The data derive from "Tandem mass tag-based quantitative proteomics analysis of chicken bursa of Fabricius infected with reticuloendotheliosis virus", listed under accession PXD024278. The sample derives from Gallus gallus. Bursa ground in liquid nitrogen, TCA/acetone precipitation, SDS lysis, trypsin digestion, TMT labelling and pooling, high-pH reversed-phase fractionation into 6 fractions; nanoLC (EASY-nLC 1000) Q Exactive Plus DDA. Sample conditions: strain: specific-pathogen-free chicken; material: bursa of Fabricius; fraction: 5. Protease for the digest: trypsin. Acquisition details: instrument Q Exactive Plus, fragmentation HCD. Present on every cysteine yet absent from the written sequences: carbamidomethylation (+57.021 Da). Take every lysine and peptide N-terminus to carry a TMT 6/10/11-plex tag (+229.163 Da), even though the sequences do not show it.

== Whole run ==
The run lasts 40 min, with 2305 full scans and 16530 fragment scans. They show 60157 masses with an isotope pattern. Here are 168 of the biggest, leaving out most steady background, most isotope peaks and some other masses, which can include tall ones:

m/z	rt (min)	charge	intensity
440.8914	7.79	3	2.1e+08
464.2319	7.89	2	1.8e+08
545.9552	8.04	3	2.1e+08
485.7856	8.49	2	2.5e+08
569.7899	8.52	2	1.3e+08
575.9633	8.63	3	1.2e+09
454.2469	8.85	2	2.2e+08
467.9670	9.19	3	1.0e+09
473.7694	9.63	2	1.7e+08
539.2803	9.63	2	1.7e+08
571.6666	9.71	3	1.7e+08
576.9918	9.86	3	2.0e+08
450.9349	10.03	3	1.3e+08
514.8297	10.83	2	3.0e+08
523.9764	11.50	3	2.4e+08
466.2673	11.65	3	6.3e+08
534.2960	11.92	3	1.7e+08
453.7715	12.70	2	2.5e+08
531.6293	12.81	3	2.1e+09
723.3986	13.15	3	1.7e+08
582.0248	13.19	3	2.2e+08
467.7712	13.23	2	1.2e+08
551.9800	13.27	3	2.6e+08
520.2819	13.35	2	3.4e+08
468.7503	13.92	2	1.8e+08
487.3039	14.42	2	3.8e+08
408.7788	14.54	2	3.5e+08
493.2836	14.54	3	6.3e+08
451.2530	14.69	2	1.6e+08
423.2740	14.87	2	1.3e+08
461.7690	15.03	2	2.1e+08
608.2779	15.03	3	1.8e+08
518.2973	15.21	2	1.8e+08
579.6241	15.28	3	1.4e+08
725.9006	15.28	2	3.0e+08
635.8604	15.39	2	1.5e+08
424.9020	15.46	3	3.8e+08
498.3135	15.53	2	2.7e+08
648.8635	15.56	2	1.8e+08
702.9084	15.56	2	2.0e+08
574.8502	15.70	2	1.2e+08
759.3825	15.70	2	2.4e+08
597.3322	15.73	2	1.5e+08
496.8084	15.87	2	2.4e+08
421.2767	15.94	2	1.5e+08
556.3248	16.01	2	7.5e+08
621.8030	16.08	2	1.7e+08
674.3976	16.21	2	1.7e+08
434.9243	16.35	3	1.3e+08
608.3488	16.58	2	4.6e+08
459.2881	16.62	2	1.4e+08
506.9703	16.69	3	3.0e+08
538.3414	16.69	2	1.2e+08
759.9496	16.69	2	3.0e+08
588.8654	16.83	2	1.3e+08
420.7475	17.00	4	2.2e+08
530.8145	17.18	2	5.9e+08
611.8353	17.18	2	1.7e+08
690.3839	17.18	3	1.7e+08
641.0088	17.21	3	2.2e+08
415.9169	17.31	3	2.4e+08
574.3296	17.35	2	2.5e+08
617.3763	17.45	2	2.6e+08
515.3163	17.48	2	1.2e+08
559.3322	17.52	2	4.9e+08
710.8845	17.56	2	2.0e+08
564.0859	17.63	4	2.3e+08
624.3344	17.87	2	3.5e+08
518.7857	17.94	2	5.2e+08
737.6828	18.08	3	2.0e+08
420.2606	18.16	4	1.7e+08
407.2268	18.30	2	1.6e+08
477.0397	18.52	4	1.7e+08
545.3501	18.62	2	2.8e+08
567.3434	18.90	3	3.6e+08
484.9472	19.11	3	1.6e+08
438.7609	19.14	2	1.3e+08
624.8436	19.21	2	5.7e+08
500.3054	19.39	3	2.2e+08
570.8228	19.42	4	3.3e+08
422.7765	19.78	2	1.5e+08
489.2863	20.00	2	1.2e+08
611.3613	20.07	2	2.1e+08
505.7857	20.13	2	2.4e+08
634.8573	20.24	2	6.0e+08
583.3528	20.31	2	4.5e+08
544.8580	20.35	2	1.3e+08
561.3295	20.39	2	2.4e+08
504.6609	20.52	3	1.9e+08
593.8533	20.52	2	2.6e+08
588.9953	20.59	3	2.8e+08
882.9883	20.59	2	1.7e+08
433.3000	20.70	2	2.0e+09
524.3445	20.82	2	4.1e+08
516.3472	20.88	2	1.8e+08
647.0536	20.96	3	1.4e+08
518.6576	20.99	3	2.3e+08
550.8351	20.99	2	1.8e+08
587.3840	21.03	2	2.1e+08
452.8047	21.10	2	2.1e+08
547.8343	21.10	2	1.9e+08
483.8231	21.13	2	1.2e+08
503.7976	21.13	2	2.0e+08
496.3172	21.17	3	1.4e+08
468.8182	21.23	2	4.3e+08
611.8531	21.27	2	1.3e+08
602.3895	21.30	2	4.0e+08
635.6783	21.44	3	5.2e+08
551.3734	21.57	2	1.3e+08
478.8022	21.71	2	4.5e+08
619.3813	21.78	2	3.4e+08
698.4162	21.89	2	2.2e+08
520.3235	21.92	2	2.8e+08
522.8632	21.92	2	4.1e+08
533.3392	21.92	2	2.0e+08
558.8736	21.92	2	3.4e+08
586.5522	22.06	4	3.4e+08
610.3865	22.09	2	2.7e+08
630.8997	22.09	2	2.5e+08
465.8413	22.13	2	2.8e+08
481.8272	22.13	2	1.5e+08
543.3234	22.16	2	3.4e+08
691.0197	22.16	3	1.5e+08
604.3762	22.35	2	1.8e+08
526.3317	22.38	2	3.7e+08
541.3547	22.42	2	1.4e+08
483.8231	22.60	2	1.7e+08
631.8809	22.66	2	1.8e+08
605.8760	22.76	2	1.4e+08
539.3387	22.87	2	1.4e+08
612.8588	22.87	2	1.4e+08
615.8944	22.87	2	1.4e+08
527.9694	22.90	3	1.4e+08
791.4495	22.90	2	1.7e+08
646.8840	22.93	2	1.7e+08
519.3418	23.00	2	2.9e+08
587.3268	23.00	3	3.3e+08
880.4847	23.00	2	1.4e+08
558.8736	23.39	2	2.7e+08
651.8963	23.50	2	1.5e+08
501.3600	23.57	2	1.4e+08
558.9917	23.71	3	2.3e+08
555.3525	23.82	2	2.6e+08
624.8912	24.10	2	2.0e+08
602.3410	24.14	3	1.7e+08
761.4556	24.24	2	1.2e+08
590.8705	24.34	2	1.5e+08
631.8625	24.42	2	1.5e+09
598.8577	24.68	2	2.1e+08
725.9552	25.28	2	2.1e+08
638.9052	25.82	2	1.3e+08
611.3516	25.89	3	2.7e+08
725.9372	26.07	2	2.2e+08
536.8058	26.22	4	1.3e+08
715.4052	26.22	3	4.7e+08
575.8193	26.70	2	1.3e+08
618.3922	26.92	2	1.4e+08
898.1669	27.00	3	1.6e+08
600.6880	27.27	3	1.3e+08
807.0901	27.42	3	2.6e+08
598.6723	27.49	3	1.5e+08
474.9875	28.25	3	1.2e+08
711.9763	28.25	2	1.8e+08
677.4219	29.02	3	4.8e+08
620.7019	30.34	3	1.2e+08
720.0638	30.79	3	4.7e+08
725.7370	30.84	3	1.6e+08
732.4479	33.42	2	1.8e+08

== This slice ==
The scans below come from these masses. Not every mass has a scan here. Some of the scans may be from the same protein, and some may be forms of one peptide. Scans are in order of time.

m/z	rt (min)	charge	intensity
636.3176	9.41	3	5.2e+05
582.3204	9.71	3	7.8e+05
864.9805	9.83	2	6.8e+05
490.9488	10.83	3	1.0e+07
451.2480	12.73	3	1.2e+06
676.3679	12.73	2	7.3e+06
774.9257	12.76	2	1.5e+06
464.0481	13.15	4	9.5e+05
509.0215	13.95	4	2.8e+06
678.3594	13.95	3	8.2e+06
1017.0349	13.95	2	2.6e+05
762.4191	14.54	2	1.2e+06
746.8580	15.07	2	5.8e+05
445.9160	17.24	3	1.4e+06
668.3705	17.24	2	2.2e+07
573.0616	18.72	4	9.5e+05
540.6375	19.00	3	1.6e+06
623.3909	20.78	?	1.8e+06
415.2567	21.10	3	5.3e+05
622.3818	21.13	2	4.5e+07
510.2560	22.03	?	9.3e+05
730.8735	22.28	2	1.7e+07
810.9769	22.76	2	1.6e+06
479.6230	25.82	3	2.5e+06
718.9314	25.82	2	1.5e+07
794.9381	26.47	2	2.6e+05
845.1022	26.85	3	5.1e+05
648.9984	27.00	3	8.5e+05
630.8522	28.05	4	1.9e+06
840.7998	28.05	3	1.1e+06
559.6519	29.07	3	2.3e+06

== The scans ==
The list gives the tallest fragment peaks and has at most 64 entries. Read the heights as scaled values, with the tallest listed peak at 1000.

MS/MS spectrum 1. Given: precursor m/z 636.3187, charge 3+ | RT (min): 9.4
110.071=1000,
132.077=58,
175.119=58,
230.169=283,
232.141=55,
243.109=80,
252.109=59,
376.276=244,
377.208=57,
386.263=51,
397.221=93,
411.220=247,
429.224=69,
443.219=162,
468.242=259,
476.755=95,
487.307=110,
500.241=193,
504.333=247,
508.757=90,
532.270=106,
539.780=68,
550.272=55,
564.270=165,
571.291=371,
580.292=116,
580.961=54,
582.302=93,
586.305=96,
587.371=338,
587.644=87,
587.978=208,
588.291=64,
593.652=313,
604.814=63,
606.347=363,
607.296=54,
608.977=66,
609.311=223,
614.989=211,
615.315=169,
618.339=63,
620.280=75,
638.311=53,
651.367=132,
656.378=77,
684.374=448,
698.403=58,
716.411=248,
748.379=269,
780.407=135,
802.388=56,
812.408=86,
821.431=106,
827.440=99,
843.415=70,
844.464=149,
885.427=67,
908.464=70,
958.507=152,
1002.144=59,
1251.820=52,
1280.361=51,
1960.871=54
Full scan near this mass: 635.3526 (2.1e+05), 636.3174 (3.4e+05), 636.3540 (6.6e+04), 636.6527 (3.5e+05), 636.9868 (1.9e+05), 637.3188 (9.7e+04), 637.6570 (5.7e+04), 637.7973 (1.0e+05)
Annotated peaks:
ion	m/z
y1	376.276
y2	504.333
y3	651.367
y4	780.407
y5	908.464
y7^2	580.292
b1	377.208
b4	748.379
b5	885.427
b5^2	443.219
b6^2	500.241
b7^2	564.270
y2-17	487.307
y3-64	587.371
y4-64	716.411
y5-64	844.464
y6-64	958.507
y7-18^2	571.291
b4-64	684.374
b5-64	821.431
b8-17^2	620.280
a3	607.296
imm(H)	110.071
intact tag	230.169
ID: M[+15.9949]EELHNQEM[+15.9949]QK (0.99)

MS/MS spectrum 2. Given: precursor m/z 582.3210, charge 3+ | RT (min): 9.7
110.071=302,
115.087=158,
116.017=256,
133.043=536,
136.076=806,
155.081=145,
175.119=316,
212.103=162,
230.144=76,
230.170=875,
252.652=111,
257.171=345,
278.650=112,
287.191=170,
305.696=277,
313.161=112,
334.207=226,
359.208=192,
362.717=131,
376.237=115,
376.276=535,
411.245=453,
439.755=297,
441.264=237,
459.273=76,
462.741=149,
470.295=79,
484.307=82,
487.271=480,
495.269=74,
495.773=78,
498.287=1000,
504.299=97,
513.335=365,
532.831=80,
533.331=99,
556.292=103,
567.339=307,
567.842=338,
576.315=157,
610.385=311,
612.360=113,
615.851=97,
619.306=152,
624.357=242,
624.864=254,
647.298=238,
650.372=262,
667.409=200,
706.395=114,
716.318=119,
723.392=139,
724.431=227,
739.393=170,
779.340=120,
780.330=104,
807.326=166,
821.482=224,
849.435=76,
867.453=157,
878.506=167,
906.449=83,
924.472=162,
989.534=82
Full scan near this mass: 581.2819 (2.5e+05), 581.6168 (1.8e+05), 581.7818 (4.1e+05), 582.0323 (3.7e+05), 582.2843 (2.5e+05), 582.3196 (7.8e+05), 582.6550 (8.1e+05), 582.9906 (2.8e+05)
Annotated peaks:
ion	m/z
y1	376.276
y2	513.335
y2^2	257.171
y3	610.385
y3^2	305.696
y4	667.409
y4^2	334.207
y5	724.431
y5^2	362.717
y6	821.482
y6^2	411.245
y7	878.506
y7^2	439.755
b1	287.191
b3	441.264
b4	498.287
b6	739.393
b7	867.453
b8	924.472
y8-17	989.534
y8-17^2	495.269
b7-18	849.435
a4	470.295
precursor-18^3	576.315
internal-PG	155.081
internal-PGG	212.103
imm(H)	110.071
intact tag	230.170
y8-17^2+i	495.773
ID: GPGGP[+15.9949]QQGPGGPHK (0.75)

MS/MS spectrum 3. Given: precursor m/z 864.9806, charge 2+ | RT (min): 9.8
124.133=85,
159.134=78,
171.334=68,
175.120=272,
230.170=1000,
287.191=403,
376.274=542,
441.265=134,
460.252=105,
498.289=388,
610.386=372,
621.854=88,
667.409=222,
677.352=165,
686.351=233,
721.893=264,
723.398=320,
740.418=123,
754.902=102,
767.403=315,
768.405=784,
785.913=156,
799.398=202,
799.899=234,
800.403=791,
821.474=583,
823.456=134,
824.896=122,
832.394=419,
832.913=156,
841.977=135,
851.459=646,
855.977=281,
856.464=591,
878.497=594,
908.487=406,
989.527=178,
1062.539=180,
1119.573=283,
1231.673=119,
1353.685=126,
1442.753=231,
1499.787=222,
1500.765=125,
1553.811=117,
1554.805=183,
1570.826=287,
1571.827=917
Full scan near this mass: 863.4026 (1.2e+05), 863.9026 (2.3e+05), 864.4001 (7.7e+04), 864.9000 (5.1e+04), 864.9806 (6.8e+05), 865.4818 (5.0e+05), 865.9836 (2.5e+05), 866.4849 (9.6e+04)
Annotated peaks:
ion	m/z
y1	376.274
y3	610.386
y4	667.409
y6	821.474
y7	878.497
y10	1231.673
y13	1442.753
y13^2	721.893
b1	287.191
b3	441.265
b4	498.289
b6	723.398
b7	851.459
b8	908.487
b10	1062.539
b11	1119.573
b13	1353.685
b13^2	677.352
y8-17	989.527
a7	823.456
precursor-18^2	855.977
precursor-17^2	856.464
intact tag	230.170
ID: GPGGPQQGPGGPHK (0.99)

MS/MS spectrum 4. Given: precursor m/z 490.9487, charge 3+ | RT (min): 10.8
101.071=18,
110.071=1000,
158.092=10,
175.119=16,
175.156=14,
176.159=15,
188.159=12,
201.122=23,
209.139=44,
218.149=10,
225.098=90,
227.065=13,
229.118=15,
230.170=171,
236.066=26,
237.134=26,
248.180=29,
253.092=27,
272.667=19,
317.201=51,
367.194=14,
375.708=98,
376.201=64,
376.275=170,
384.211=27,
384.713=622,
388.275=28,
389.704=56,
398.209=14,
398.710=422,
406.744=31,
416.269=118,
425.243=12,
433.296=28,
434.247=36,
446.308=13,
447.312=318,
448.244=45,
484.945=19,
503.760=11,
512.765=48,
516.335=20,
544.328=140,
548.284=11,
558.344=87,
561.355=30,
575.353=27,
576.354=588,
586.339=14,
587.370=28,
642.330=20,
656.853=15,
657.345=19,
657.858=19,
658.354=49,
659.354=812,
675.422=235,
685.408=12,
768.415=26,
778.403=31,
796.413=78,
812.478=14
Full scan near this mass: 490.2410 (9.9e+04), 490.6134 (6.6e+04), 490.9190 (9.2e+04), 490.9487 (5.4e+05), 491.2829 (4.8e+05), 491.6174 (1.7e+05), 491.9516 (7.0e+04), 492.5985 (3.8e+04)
Annotated peaks:
ion	m/z
y1	376.275
y2	447.312
y3	576.354
y4	675.422
y5	812.478
y5^2	406.744
b1	317.201
b2	416.269
b3	544.328
b4	659.354
b5	796.413
b5^2	398.710
b6^2	448.244
b7^2	512.765
b8^2	548.284
y3-18	558.344
b4-17	642.330
b5-18	778.403
b5-18^2	389.704
b7-18^2	503.760
a2	388.275
a3	516.335
a5	768.415
precursor-18^3	484.945
internal-VE-28	201.122
internal-HV-28	209.139
internal-DH-28	225.098
internal-VE	229.118
internal-HV	237.134
internal-DH	253.092
imm(Q)	101.071
imm(H)	110.071
intact tag	230.170
ID: SVQDHVEAK (0.99)

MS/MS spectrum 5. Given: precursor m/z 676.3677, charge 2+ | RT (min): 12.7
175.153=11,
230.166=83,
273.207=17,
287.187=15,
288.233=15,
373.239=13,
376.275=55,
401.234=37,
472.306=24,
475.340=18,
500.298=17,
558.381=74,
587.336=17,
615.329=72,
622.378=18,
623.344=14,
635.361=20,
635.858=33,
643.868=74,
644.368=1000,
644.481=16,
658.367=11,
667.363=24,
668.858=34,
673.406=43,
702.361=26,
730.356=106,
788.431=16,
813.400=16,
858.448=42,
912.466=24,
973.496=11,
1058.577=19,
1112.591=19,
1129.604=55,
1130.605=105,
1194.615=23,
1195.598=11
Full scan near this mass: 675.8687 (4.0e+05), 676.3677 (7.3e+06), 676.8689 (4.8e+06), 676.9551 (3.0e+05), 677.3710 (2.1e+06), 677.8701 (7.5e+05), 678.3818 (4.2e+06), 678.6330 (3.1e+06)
Annotated peaks:
ion	m/z
y1	376.275
y2	475.340
y3	622.378
b1	287.187
b2	401.234
b3	500.298
b4	615.329
b5	730.356
y3-64	558.381
y4-64	673.406
y5-64	788.431
b7-64	912.466
a2	373.239
a3	472.306
a4	587.336
a5	702.361
precursor-64^2	644.368
precursor-18^2	667.363
ID: GNVDDM[+15.9949]VK (0.99)

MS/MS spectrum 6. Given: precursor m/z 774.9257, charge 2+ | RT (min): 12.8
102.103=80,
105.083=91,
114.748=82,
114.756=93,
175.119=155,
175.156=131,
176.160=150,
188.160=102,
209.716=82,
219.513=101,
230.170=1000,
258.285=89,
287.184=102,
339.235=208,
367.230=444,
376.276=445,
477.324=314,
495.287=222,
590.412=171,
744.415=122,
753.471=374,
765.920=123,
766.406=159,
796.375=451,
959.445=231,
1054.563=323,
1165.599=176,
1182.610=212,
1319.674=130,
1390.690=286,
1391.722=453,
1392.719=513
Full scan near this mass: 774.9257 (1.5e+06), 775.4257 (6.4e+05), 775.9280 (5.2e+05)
Annotated peaks:
ion	m/z
y1	376.276
y2	477.324
y3	590.412
y4	753.471
y7	1054.563
y8	1182.610
b1	367.230
b2	495.287
b5	796.375
b6	959.445
y8-17	1165.599
a1	339.235
precursor-18^2	765.920
precursor-17^2	766.406
intact tag	230.170
ID: HQGEDYITK (0.99)

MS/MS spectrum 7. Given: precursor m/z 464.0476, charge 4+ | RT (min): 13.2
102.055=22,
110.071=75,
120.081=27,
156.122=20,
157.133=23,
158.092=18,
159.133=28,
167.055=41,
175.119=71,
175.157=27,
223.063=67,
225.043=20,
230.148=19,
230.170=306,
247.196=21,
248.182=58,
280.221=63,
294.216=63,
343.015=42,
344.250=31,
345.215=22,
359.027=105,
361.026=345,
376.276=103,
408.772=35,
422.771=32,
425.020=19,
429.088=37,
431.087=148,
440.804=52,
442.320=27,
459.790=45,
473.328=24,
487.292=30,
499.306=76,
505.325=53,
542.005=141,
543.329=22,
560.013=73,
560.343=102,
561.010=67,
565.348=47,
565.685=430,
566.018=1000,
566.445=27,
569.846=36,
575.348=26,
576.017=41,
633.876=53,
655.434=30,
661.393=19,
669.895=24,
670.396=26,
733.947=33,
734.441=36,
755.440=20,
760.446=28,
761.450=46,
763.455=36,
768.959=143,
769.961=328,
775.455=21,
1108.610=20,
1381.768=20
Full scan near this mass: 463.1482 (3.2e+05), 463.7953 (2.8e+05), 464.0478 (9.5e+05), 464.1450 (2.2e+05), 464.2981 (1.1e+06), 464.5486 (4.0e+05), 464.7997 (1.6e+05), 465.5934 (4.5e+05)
Annotated peaks:
ion	m/z
y1	376.276
y3^2	440.804
y4^2	505.325
y5^2	569.846
y6^2	633.876
b1^2	294.216
b3^2	422.771
b4^2	487.292
precursor-17^4	459.790
imm(E)	102.055
imm(F)	120.081
intact tag	230.170
ID: KQEEFKK (0.80)

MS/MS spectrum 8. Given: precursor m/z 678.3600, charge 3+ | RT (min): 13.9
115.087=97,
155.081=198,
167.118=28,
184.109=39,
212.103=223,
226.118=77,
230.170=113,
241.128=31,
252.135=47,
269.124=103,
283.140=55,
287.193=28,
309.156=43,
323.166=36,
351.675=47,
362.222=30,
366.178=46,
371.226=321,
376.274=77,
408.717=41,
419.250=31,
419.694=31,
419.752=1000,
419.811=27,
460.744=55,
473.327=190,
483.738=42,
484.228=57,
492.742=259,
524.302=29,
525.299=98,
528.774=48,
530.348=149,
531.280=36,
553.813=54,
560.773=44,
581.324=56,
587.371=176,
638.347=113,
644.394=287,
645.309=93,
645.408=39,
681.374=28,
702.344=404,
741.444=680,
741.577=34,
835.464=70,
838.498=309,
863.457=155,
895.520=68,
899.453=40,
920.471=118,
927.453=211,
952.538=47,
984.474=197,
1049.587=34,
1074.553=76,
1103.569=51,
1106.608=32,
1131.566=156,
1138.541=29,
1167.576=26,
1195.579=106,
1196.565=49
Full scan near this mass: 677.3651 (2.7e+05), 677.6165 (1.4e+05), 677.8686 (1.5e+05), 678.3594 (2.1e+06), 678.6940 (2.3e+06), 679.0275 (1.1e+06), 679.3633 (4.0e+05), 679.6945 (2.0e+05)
Annotated peaks:
ion	m/z
y1	376.274
y2	473.327
y3	530.348
y4	587.371
y5	644.394
y6	741.444
y6^2	371.226
y7	838.498
y7^2	419.752
y8	895.520
y9	952.538
y10	1049.587
y10^2	525.299
y11	1106.608
y11^2	553.813
b1	287.193
b3	531.280
b6	702.344
b8	927.453
b9	984.474
b11	1138.541
b12	1195.579
b4-64	524.302
b5-64	581.324
b6-64	638.347
b8-64	863.457
b9-64	920.471
b11-64	1074.553
b12-64	1131.566
a12	1167.576
internal-GP	155.081
internal-GGP	212.103
internal-PQ	226.118
internal-GPP	252.135
internal-GGGP	269.124
internal-GPQ	283.140
internal-PGGP	309.156
internal-PPGGG	366.178
intact tag	230.170
ID: GPM[+15.9949]GGGPQGPGGPPGGGPK (0.99)

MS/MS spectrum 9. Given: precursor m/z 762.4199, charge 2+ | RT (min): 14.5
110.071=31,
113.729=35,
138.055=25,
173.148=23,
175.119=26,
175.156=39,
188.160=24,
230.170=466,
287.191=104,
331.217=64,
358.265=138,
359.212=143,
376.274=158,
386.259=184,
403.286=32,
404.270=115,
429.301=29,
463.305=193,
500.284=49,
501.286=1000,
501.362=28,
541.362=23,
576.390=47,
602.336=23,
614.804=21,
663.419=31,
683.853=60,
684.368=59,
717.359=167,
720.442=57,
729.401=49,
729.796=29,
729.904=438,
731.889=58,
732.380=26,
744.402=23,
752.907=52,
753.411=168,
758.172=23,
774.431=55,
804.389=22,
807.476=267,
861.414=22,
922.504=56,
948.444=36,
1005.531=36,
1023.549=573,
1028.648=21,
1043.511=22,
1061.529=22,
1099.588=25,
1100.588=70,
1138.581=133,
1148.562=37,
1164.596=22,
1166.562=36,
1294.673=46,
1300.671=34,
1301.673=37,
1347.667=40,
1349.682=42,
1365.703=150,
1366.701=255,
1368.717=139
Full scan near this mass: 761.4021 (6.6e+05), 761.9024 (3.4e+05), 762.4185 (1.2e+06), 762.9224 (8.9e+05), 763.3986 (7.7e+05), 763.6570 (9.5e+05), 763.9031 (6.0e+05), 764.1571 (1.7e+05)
Annotated peaks:
ion	m/z
y1	376.274
y2	463.305
y3	576.390
y4	663.419
y5	720.442
y6	807.476
y7	922.504
y8	1023.549
y9	1138.581
b1	287.191
b2	386.259
b3	501.286
b4	602.336
b5	717.359
b6	804.389
b7	861.414
b8	948.444
b9	1061.529
b10	1148.562
y8-18	1005.531
b9-18	1043.511
a2	358.265
precursor-18^2	753.411
intact tag	230.170
ID: GVN[+0.9840]TDSGSISK (0.99)

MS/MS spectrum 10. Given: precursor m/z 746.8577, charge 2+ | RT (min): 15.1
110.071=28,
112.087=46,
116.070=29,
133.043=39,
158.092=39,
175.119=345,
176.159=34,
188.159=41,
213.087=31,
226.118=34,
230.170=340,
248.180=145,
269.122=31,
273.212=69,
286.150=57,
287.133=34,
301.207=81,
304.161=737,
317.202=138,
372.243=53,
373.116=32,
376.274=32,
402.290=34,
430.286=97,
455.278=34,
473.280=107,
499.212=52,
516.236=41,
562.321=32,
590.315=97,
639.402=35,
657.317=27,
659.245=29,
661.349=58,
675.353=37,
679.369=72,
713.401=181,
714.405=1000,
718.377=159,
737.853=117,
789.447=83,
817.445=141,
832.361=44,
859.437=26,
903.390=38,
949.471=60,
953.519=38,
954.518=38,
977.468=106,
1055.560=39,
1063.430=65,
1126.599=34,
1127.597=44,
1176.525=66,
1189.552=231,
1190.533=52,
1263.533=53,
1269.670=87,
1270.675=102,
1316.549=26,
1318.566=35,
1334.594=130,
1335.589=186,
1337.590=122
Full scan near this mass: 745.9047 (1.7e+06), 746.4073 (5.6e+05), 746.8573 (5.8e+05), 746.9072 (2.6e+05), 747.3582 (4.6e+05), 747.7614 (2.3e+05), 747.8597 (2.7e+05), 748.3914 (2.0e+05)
Annotated peaks:
ion	m/z
y1	175.119
y2	304.161
y4	516.236
y7	832.361
y8	903.390
y9	1063.430
y10	1176.525
b1	317.202
b2	430.286
b3	590.315
b4	661.349
b5	718.377
b6	817.445
b7	977.468
b9	1189.552
y1-17	158.092
y2-18	286.150
y2-17	287.133
y4-17	499.212
y5-17	659.245
a2	402.290
a3	562.321
a6	789.447
precursor-18^2	737.853
internal-PD	213.087
internal-CPD	373.116
imm(R-17)	112.087
imm(C(cam))	133.043
intact tag	230.170
ID: SLCAGVCPDER (0.99)

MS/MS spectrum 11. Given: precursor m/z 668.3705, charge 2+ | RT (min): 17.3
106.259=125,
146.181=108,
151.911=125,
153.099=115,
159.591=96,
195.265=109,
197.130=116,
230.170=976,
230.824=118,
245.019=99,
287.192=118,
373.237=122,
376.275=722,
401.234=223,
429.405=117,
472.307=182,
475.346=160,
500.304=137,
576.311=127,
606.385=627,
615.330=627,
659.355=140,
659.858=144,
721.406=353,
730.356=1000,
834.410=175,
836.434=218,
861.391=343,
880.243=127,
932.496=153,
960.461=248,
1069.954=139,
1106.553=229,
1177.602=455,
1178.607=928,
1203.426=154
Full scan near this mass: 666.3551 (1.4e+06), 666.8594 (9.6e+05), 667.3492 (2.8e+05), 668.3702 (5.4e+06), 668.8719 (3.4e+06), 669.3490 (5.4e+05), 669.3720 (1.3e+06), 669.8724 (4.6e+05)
Relative to scan 5, the neutral mass is about 15.99 Da lighter. The peaks in common include that scan's b1, b2, b3, b4, b5, y1 and y2. Moved by the same mass: scan 5's y3 to 606.385.
Annotated peaks:
ion	m/z
y1	376.275
y2	475.346
y3	606.385
y4	721.406
y5	836.434
b1	287.192
b2	401.234
b3	500.304
b4	615.330
b5	730.356
b6	861.391
b7	960.461
a2	373.237
a3	472.307
precursor-18^2	659.355
precursor-17^2	659.858
intact tag	230.170
ID: GNVDDMVK (0.99)

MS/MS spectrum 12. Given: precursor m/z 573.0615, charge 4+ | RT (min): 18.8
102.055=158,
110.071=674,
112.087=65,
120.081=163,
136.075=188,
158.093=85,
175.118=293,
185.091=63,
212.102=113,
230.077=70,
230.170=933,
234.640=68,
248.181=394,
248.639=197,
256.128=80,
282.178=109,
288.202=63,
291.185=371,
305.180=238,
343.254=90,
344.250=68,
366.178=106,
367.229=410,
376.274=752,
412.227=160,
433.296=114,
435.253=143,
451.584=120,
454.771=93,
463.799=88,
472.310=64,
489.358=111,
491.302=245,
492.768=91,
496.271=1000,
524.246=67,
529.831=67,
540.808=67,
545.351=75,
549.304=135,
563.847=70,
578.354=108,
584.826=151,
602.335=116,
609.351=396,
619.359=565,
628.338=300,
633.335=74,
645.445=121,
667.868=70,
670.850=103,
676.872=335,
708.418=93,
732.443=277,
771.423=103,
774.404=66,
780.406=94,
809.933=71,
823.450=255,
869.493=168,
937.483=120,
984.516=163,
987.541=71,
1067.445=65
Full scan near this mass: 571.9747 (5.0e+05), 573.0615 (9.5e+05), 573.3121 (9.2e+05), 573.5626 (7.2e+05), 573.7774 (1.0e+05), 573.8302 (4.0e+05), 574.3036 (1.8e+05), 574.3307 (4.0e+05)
Annotated peaks:
ion	m/z
y1	376.274
y2	491.302
y3	619.359
y4	732.443
y5	869.493
y5^2	435.253
y6	984.516
y6^2	492.768
y7^2	549.304
y8^2	584.826
y9^2	628.338
y10^2	676.872
y10^3	451.584
b1	367.229
b2	496.271
b2^2	248.639
b3	609.351
b3^2	305.180
b4	708.418
b5	823.450
b5^2	412.227
b6	937.483
y3-17	602.335
y10-18^2	667.868
internal-PS	185.091
internal-NP	212.102
internal-DN	230.077
internal-PSA	256.128
internal-LDH	366.178
imm(E)	102.055
imm(H)	110.071
intact tag	230.170
ID: HEIVDNPSALDHLQDK (0.99)

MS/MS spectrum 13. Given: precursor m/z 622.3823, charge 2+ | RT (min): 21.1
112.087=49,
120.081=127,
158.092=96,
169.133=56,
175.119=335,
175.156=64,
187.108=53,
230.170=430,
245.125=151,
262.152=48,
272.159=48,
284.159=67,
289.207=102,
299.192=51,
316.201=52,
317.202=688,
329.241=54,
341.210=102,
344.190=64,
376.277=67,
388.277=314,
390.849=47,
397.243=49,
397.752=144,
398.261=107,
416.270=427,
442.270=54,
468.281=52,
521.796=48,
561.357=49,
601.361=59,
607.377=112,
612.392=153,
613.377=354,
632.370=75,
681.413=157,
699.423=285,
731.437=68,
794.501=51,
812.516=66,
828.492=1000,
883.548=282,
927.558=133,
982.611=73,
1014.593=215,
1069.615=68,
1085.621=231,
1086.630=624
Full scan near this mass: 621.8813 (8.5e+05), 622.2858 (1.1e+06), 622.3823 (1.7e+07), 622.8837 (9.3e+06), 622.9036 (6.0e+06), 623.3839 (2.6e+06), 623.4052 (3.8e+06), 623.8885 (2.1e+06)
Annotated peaks:
ion	m/z
y1	175.119
y2	262.152
y6	632.370
y7	731.437
y8	828.492
y9	927.558
b1	317.202
b2	416.270
b4	612.392
b5	699.423
b7	883.548
b8	982.611
y1-17	158.092
y2-17	245.125
y3-17	344.190
b2-18	398.261
b5-18	681.413
b6-18	794.501
a1	289.207
a2	388.277
precursor-18^2	613.377
internal-VS	187.108
internal-SIA	272.159
internal-PVS	284.159
internal-PVSI	397.243
internal-PVSIA	468.281
imm(R-17)	112.087
intact tag	230.170
ID: SVPVSIAVSR (0.99)

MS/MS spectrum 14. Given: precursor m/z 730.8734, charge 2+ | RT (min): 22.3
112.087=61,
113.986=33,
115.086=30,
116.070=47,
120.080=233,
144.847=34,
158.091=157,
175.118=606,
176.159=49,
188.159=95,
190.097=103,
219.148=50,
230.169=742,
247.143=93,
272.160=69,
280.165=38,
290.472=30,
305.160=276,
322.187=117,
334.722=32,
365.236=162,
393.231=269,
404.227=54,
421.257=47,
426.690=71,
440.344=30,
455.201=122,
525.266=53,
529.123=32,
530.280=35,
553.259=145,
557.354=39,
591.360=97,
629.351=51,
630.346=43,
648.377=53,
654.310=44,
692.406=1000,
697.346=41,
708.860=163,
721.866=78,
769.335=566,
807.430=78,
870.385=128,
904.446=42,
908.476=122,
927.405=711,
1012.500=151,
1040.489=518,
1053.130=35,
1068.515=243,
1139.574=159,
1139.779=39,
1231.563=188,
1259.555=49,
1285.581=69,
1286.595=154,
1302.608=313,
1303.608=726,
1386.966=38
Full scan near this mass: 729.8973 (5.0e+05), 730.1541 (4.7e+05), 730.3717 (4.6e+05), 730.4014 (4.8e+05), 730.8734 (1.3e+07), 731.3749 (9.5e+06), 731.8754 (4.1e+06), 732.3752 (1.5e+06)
Annotated peaks:
ion	m/z
y1	175.118
y2	322.187
y3	421.257
y5	591.360
y6	692.406
y7	807.430
y7^2	404.227
y8	908.476
y9	1068.515
b1	393.231
b2	553.259
b3	654.310
b4	769.335
b5	870.385
b6	927.405
b7	1040.489
y1-17	158.091
y2-17	305.160
a1	365.236
a2	525.266
a7	1012.500
precursor-18^2	721.866
internal-VF-28	219.148
internal-VF	247.143
internal-TGI	272.160
imm(R-17)	112.087
imm(F)	120.080
intact tag	230.169
ID: YCTDTGIVFR (0.99)

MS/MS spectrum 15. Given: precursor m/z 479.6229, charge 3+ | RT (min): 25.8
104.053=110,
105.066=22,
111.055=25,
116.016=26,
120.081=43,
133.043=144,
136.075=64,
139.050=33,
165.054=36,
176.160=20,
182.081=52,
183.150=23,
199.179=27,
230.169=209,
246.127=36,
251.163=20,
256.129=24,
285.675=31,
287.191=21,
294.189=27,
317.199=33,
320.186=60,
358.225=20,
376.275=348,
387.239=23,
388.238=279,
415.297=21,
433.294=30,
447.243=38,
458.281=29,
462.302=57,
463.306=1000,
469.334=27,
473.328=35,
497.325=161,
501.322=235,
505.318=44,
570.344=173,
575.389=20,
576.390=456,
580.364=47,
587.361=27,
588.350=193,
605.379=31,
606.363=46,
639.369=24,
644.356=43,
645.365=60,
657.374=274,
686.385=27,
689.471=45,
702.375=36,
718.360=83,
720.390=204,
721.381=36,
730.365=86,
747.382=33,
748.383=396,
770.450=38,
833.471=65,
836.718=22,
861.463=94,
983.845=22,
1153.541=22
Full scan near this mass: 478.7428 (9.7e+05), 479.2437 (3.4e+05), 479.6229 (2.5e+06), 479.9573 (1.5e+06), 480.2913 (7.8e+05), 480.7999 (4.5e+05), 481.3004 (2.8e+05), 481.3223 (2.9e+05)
Annotated peaks:
ion	m/z
y1	376.275
y2	463.306
y3	576.390
y4	689.471
b1	317.199
b2	388.238
b3	501.322
b4	588.350
b5	748.383
b6	861.463
b4-18	570.344
a3	473.328
a5	720.390
a6	833.471
imm(C(cam))	133.043
intact tag	230.169
ID: SALSCIISK (0.99)

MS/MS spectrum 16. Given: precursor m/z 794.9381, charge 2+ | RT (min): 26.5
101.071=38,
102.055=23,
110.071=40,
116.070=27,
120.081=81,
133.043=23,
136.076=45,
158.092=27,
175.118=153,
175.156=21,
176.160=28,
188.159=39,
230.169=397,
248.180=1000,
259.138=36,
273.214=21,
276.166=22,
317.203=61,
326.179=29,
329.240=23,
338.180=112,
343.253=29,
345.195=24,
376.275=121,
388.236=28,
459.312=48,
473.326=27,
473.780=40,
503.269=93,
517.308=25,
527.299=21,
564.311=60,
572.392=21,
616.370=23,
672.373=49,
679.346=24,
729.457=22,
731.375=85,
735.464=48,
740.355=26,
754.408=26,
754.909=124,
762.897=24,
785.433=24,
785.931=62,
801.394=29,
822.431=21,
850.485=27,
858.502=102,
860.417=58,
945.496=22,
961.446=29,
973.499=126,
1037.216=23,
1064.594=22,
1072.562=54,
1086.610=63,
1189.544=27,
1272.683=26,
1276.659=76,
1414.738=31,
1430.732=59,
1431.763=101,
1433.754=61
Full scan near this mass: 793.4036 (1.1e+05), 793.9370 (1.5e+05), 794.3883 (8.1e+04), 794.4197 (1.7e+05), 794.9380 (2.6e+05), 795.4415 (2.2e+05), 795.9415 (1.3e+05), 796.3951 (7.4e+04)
Annotated peaks:
ion	m/z
y1	175.118
y2	276.166
y4	517.308
y5	616.370
y6	729.457
y7	858.502
y9	1086.610
y11	1272.683
b1	317.203
b2	388.236
b3	503.269
b5	731.375
b6	860.417
b7	973.499
b8	1072.562
b11	1414.738
y1-17	158.092
y2-17	259.138
precursor-18^2	785.931
imm(Q)	101.071
imm(E)	102.055
intact tag	230.169
ID: SADIDELVLQTR (0.99)

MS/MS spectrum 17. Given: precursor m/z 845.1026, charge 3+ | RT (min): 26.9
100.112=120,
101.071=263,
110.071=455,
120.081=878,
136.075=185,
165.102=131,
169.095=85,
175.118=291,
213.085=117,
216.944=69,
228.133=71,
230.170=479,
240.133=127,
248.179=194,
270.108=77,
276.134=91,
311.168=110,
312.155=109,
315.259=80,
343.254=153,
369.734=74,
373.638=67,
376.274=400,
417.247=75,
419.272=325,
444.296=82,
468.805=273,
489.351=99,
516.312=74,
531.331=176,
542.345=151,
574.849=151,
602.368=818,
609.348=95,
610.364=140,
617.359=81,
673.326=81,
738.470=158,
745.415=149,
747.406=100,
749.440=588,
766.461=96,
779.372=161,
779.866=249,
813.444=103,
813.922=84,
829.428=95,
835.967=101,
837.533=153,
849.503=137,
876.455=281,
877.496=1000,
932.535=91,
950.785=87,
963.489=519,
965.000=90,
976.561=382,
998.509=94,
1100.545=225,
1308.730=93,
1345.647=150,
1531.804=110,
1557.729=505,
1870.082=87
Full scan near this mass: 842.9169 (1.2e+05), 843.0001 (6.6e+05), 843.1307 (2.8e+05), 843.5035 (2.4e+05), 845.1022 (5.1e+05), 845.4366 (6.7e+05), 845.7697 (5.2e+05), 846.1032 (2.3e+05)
Annotated peaks:
ion	m/z
y1	175.118
y3	417.247
y4	516.312
y5	617.359
y6	745.415
y7	876.455
y8	963.489
y9	1100.545
y12	1345.647
y12^2	673.326
y14	1557.729
y14^2	779.372
b1	343.254
b2	444.296
b3	531.331
b4	602.368
b5	749.440
b6	877.496
b7	976.561
b14^2	829.428
a1	315.259
a6	849.503
internal-PD	213.085
internal-QV	228.133
internal-PDG	270.108
internal-FQ	276.134
internal-VPD	312.155
imm(Q)	101.071
imm(H)	110.071
imm(F)	120.081
intact tag	230.170
ID: LTSAFQVPDGSTHSMQTVLER (0.99)

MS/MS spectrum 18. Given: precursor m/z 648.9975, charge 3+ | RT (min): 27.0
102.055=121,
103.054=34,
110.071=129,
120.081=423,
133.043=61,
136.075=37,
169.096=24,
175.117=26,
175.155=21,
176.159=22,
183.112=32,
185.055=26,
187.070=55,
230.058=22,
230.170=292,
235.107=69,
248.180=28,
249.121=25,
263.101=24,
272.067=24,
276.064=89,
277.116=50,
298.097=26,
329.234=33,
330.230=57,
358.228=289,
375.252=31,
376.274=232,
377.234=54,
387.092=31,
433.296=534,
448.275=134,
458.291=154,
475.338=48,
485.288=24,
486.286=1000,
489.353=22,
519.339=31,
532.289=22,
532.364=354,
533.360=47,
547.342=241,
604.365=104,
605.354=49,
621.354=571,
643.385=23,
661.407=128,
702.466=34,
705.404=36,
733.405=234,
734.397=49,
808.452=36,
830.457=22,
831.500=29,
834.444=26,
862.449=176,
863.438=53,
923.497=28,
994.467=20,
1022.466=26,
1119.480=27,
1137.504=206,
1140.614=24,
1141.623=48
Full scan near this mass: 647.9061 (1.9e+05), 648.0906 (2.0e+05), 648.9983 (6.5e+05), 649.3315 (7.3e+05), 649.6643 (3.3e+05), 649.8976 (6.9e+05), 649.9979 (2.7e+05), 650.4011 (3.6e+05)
Annotated peaks:
ion	m/z
y1	376.274
y2	433.296
y3	532.364
y4	661.407
y6	923.497
b1	377.234
b2	448.275
b3	547.342
b4	604.365
b5	733.405
b6	862.449
b8	1137.504
internal-GE	187.070
internal-DF-28	235.107
internal-FE-28	249.121
internal-DF	263.101
internal-CD	276.064
internal-FE	277.116
imm(E)	102.055
imm(F)	120.081
imm(C(cam))	133.043
intact tag	230.170
ID: FAVGEECDFEVGK (0.99)

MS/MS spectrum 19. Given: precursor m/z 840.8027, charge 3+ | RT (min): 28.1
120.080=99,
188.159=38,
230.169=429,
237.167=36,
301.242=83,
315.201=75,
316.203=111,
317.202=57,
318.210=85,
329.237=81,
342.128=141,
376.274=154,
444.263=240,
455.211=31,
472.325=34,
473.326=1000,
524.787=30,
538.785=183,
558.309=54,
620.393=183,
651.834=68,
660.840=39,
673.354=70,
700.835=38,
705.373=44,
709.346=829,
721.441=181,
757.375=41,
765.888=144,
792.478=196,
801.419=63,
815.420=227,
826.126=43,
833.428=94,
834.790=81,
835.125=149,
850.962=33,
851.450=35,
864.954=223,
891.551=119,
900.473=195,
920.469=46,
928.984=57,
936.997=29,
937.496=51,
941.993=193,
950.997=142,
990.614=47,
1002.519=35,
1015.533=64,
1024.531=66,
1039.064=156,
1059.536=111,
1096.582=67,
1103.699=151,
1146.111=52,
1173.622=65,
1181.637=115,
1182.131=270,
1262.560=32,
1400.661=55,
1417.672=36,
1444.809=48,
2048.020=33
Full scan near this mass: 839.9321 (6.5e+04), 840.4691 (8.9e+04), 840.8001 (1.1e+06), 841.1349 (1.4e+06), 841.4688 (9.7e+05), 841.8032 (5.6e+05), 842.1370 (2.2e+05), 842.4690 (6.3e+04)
Annotated peaks:
ion	m/z
y1	376.274
y2	473.326
y2^2	237.167
y3	620.393
y4	721.441
y5	792.478
y6	891.551
y7	990.614
y8	1103.699
y11	1444.809
y16^2	1039.064
y17^2	1096.582
b1	329.237
b2	444.263
b3	558.309
b4	705.373
b5	833.428
b6	920.469
b7^2	538.785
b8	1173.622
b9^2	651.834
b10	1417.672
b10^2	709.346
b11^2	765.888
b12^2	815.420
b13^2	864.954
b14^2	900.473
b15^2	950.997
b16^2	1024.531
b7-17	1059.536
b10-17	1400.661
b10-17^2	700.835
b11-17^2	757.375
b15-18^2	941.993
b16-18^2	1015.533
a1	301.242
precursor-18^3	834.790
precursor-17^3	835.125
internal-PED	342.128
internal-PEDI	455.211
imm(F)	120.080
intact tag	230.169
ID: VDNFQSRPEDIVVATFPK (0.99)

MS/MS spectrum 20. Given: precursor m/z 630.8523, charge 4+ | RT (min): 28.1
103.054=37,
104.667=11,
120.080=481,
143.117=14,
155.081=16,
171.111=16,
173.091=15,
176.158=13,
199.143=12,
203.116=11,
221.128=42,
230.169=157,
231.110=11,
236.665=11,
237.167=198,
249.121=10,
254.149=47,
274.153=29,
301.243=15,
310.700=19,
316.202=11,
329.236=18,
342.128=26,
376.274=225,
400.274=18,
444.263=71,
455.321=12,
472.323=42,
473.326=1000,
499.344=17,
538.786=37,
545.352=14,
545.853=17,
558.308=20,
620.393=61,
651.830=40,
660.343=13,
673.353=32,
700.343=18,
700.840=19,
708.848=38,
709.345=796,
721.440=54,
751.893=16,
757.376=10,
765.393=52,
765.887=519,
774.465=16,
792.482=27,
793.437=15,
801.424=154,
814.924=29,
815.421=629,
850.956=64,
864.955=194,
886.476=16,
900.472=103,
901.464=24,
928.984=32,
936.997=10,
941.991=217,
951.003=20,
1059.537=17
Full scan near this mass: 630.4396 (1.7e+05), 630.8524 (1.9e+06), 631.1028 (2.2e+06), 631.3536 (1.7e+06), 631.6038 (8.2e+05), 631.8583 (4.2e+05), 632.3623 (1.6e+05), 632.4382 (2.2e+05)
Same neutral mass as scan 19, in a different charge state and at about the same time. The peaks in common include that scan's b14^2, b15^2, y1, y2, y2^2, y3, y4 and y5.
Annotated peaks:
ion	m/z
y1	376.274
y2	473.326
y2^2	237.167
y3	620.393
y3^2	310.700
y4	721.440
y5	792.482
b1	329.236
b2	444.263
b3	558.308
b7^2	538.786
b9^2	651.830
b10^2	709.345
b11^2	765.887
b12^2	815.421
b13^2	864.955
b14^2	900.472
b15^2	951.003
y5-18	774.465
b7-17	1059.537
b10-18^2	700.343
b11-17^2	757.376
b15-18^2	941.991
a1	301.243
internal-VA-28	143.117
internal-AT-18	155.081
internal-VA	171.111
internal-AT	173.091
internal-VV	199.143
internal-TF-28	221.128
internal-TF-18	231.110
internal-TF	249.121
internal-PED	342.128
imm(F)	120.080
intact tag	230.169
b10-18^2+i	700.840
ID: VDNFQSRPEDIVVATFPK (0.99)

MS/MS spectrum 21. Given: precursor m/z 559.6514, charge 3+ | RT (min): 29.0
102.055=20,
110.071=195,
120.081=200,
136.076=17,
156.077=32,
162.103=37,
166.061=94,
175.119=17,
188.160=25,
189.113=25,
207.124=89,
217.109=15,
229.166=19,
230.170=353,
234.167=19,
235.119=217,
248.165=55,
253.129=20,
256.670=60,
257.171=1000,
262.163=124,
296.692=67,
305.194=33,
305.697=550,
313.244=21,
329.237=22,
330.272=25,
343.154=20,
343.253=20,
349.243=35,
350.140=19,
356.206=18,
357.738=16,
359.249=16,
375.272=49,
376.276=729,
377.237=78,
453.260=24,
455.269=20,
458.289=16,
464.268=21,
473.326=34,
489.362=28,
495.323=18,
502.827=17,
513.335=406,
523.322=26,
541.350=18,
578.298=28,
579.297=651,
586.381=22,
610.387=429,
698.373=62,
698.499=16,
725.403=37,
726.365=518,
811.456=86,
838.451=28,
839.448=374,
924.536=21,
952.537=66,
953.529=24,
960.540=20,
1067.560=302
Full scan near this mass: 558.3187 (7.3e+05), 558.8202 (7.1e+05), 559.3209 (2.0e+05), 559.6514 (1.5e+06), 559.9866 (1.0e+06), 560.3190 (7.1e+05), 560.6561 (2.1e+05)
Annotated peaks:
ion	m/z
y1	376.276
y2	513.335
y2^2	257.171
y3	610.387
y3^2	305.697
b1	377.237
b2	464.268
b3	579.297
b4	726.365
b5	839.448
b6	952.537
b7	1067.560
y1-17	359.249
y2-18	495.323
a1	349.243
a4	698.373
a5	811.456
a6	924.536
internal-PH-28	207.124
internal-PH	235.119
imm(H)	110.071
imm(F)	120.081
intact tag	230.170
ID: FSDFLLDPHK (0.99)

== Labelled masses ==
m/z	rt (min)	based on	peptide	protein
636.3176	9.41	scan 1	M[+15.9949]EELHNQEM[+15.9949]QK	SFPQ
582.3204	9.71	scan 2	GPGGP[+15.9949]QQGPGGPHK (uncertain)	SFPQ, if the peptide is right
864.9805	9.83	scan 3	GPGGPQQGPGGPHK	SFPQ
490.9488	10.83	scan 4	SVQDHVEAK	BAZ1B
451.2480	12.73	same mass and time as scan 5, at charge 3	GNVDDM[+15.9949]VK	Xaa-Pro dipeptidase (Q5ZKL3)
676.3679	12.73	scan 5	GNVDDM[+15.9949]VK	Xaa-Pro dipeptidase (Q5ZKL3)
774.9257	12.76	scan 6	HQGEDYITK	BAZ1B
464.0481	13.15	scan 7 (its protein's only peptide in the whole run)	KQEEFKK (uncertain)	CCDC174, if the peptide is right (rests on one peptide)
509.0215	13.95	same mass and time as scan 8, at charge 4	GPM[+15.9949]GGGPQGPGGPPGGGPK	SFPQ
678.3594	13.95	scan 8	GPM[+15.9949]GGGPQGPGGPPGGGPK	SFPQ
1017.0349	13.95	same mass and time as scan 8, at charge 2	GPM[+15.9949]GGGPQGPGGPPGGGPK	SFPQ
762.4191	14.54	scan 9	GVN[+0.9840]TDSGSISK	Xaa-Pro dipeptidase (Q5ZKL3)
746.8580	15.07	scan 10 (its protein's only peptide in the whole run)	SLCAGVCPDER	CHMP7 (rests on one peptide)
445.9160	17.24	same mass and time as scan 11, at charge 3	GNVDDMVK	Xaa-Pro dipeptidase (Q5ZKL3)
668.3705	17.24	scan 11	GNVDDMVK	Xaa-Pro dipeptidase (Q5ZKL3)
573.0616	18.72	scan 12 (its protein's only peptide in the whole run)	HEIVDNPSALDHLQDK	WDR24 (rests on one peptide)
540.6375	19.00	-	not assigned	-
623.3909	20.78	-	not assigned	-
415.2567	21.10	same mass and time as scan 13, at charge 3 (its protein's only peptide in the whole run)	SVPVSIAVSR	SPCS3 (rests on one peptide)
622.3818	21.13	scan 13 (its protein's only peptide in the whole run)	SVPVSIAVSR	SPCS3 (rests on one peptide)
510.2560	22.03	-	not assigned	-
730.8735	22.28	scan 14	YCTDTGIVFR	Xaa-Pro dipeptidase (Q5ZKL3)
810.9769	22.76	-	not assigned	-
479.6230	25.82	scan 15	SALSCIISK	BAZ1B
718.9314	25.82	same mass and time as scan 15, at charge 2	SALSCIISK	BAZ1B
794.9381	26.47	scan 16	SADIDELVLQTR	BAZ1B
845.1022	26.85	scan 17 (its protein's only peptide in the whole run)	LTSAFQVPDGSTHSMQTVLER	SMPDL3B (rests on one peptide)
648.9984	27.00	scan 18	FAVGEECDFEVGK	BAZ1B
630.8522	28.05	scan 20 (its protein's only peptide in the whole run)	VDNFQSRPEDIVVATFPK	SULT1B (rests on one peptide)
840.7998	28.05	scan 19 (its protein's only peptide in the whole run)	VDNFQSRPEDIVVATFPK	SULT1B (rests on one peptide)
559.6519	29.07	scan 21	FSDFLLDPHK	BAZ1B

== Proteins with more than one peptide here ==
- Scans 1, 3 and 8: 3 peptides of Splicing factor proline and glutamine rich (SFPQ, A0A1D5P8I3). These scans cover residues 46-64, 162-175 and 489-499 of its 647 residues. Scan 2 may belong here too.
- Scans 4, 6, 15, 16, 18 and 21: 6 peptides of Tyrosine-protein kinase BAZ1B (BAZ1B, A0A8V1AMK9). These scans cover residues 116-128, 289-298, 489-497, 758-766, 1121-1129 and 1327-1338 of its 1489 residues.
- Scans 5, 9, 11 and 14: 3 peptides of Xaa-Pro dipeptidase (RCJMB04_10d1, Q5ZKL3). These scans cover residues 57-66, 149-159 and 349-356 of its 497 residues.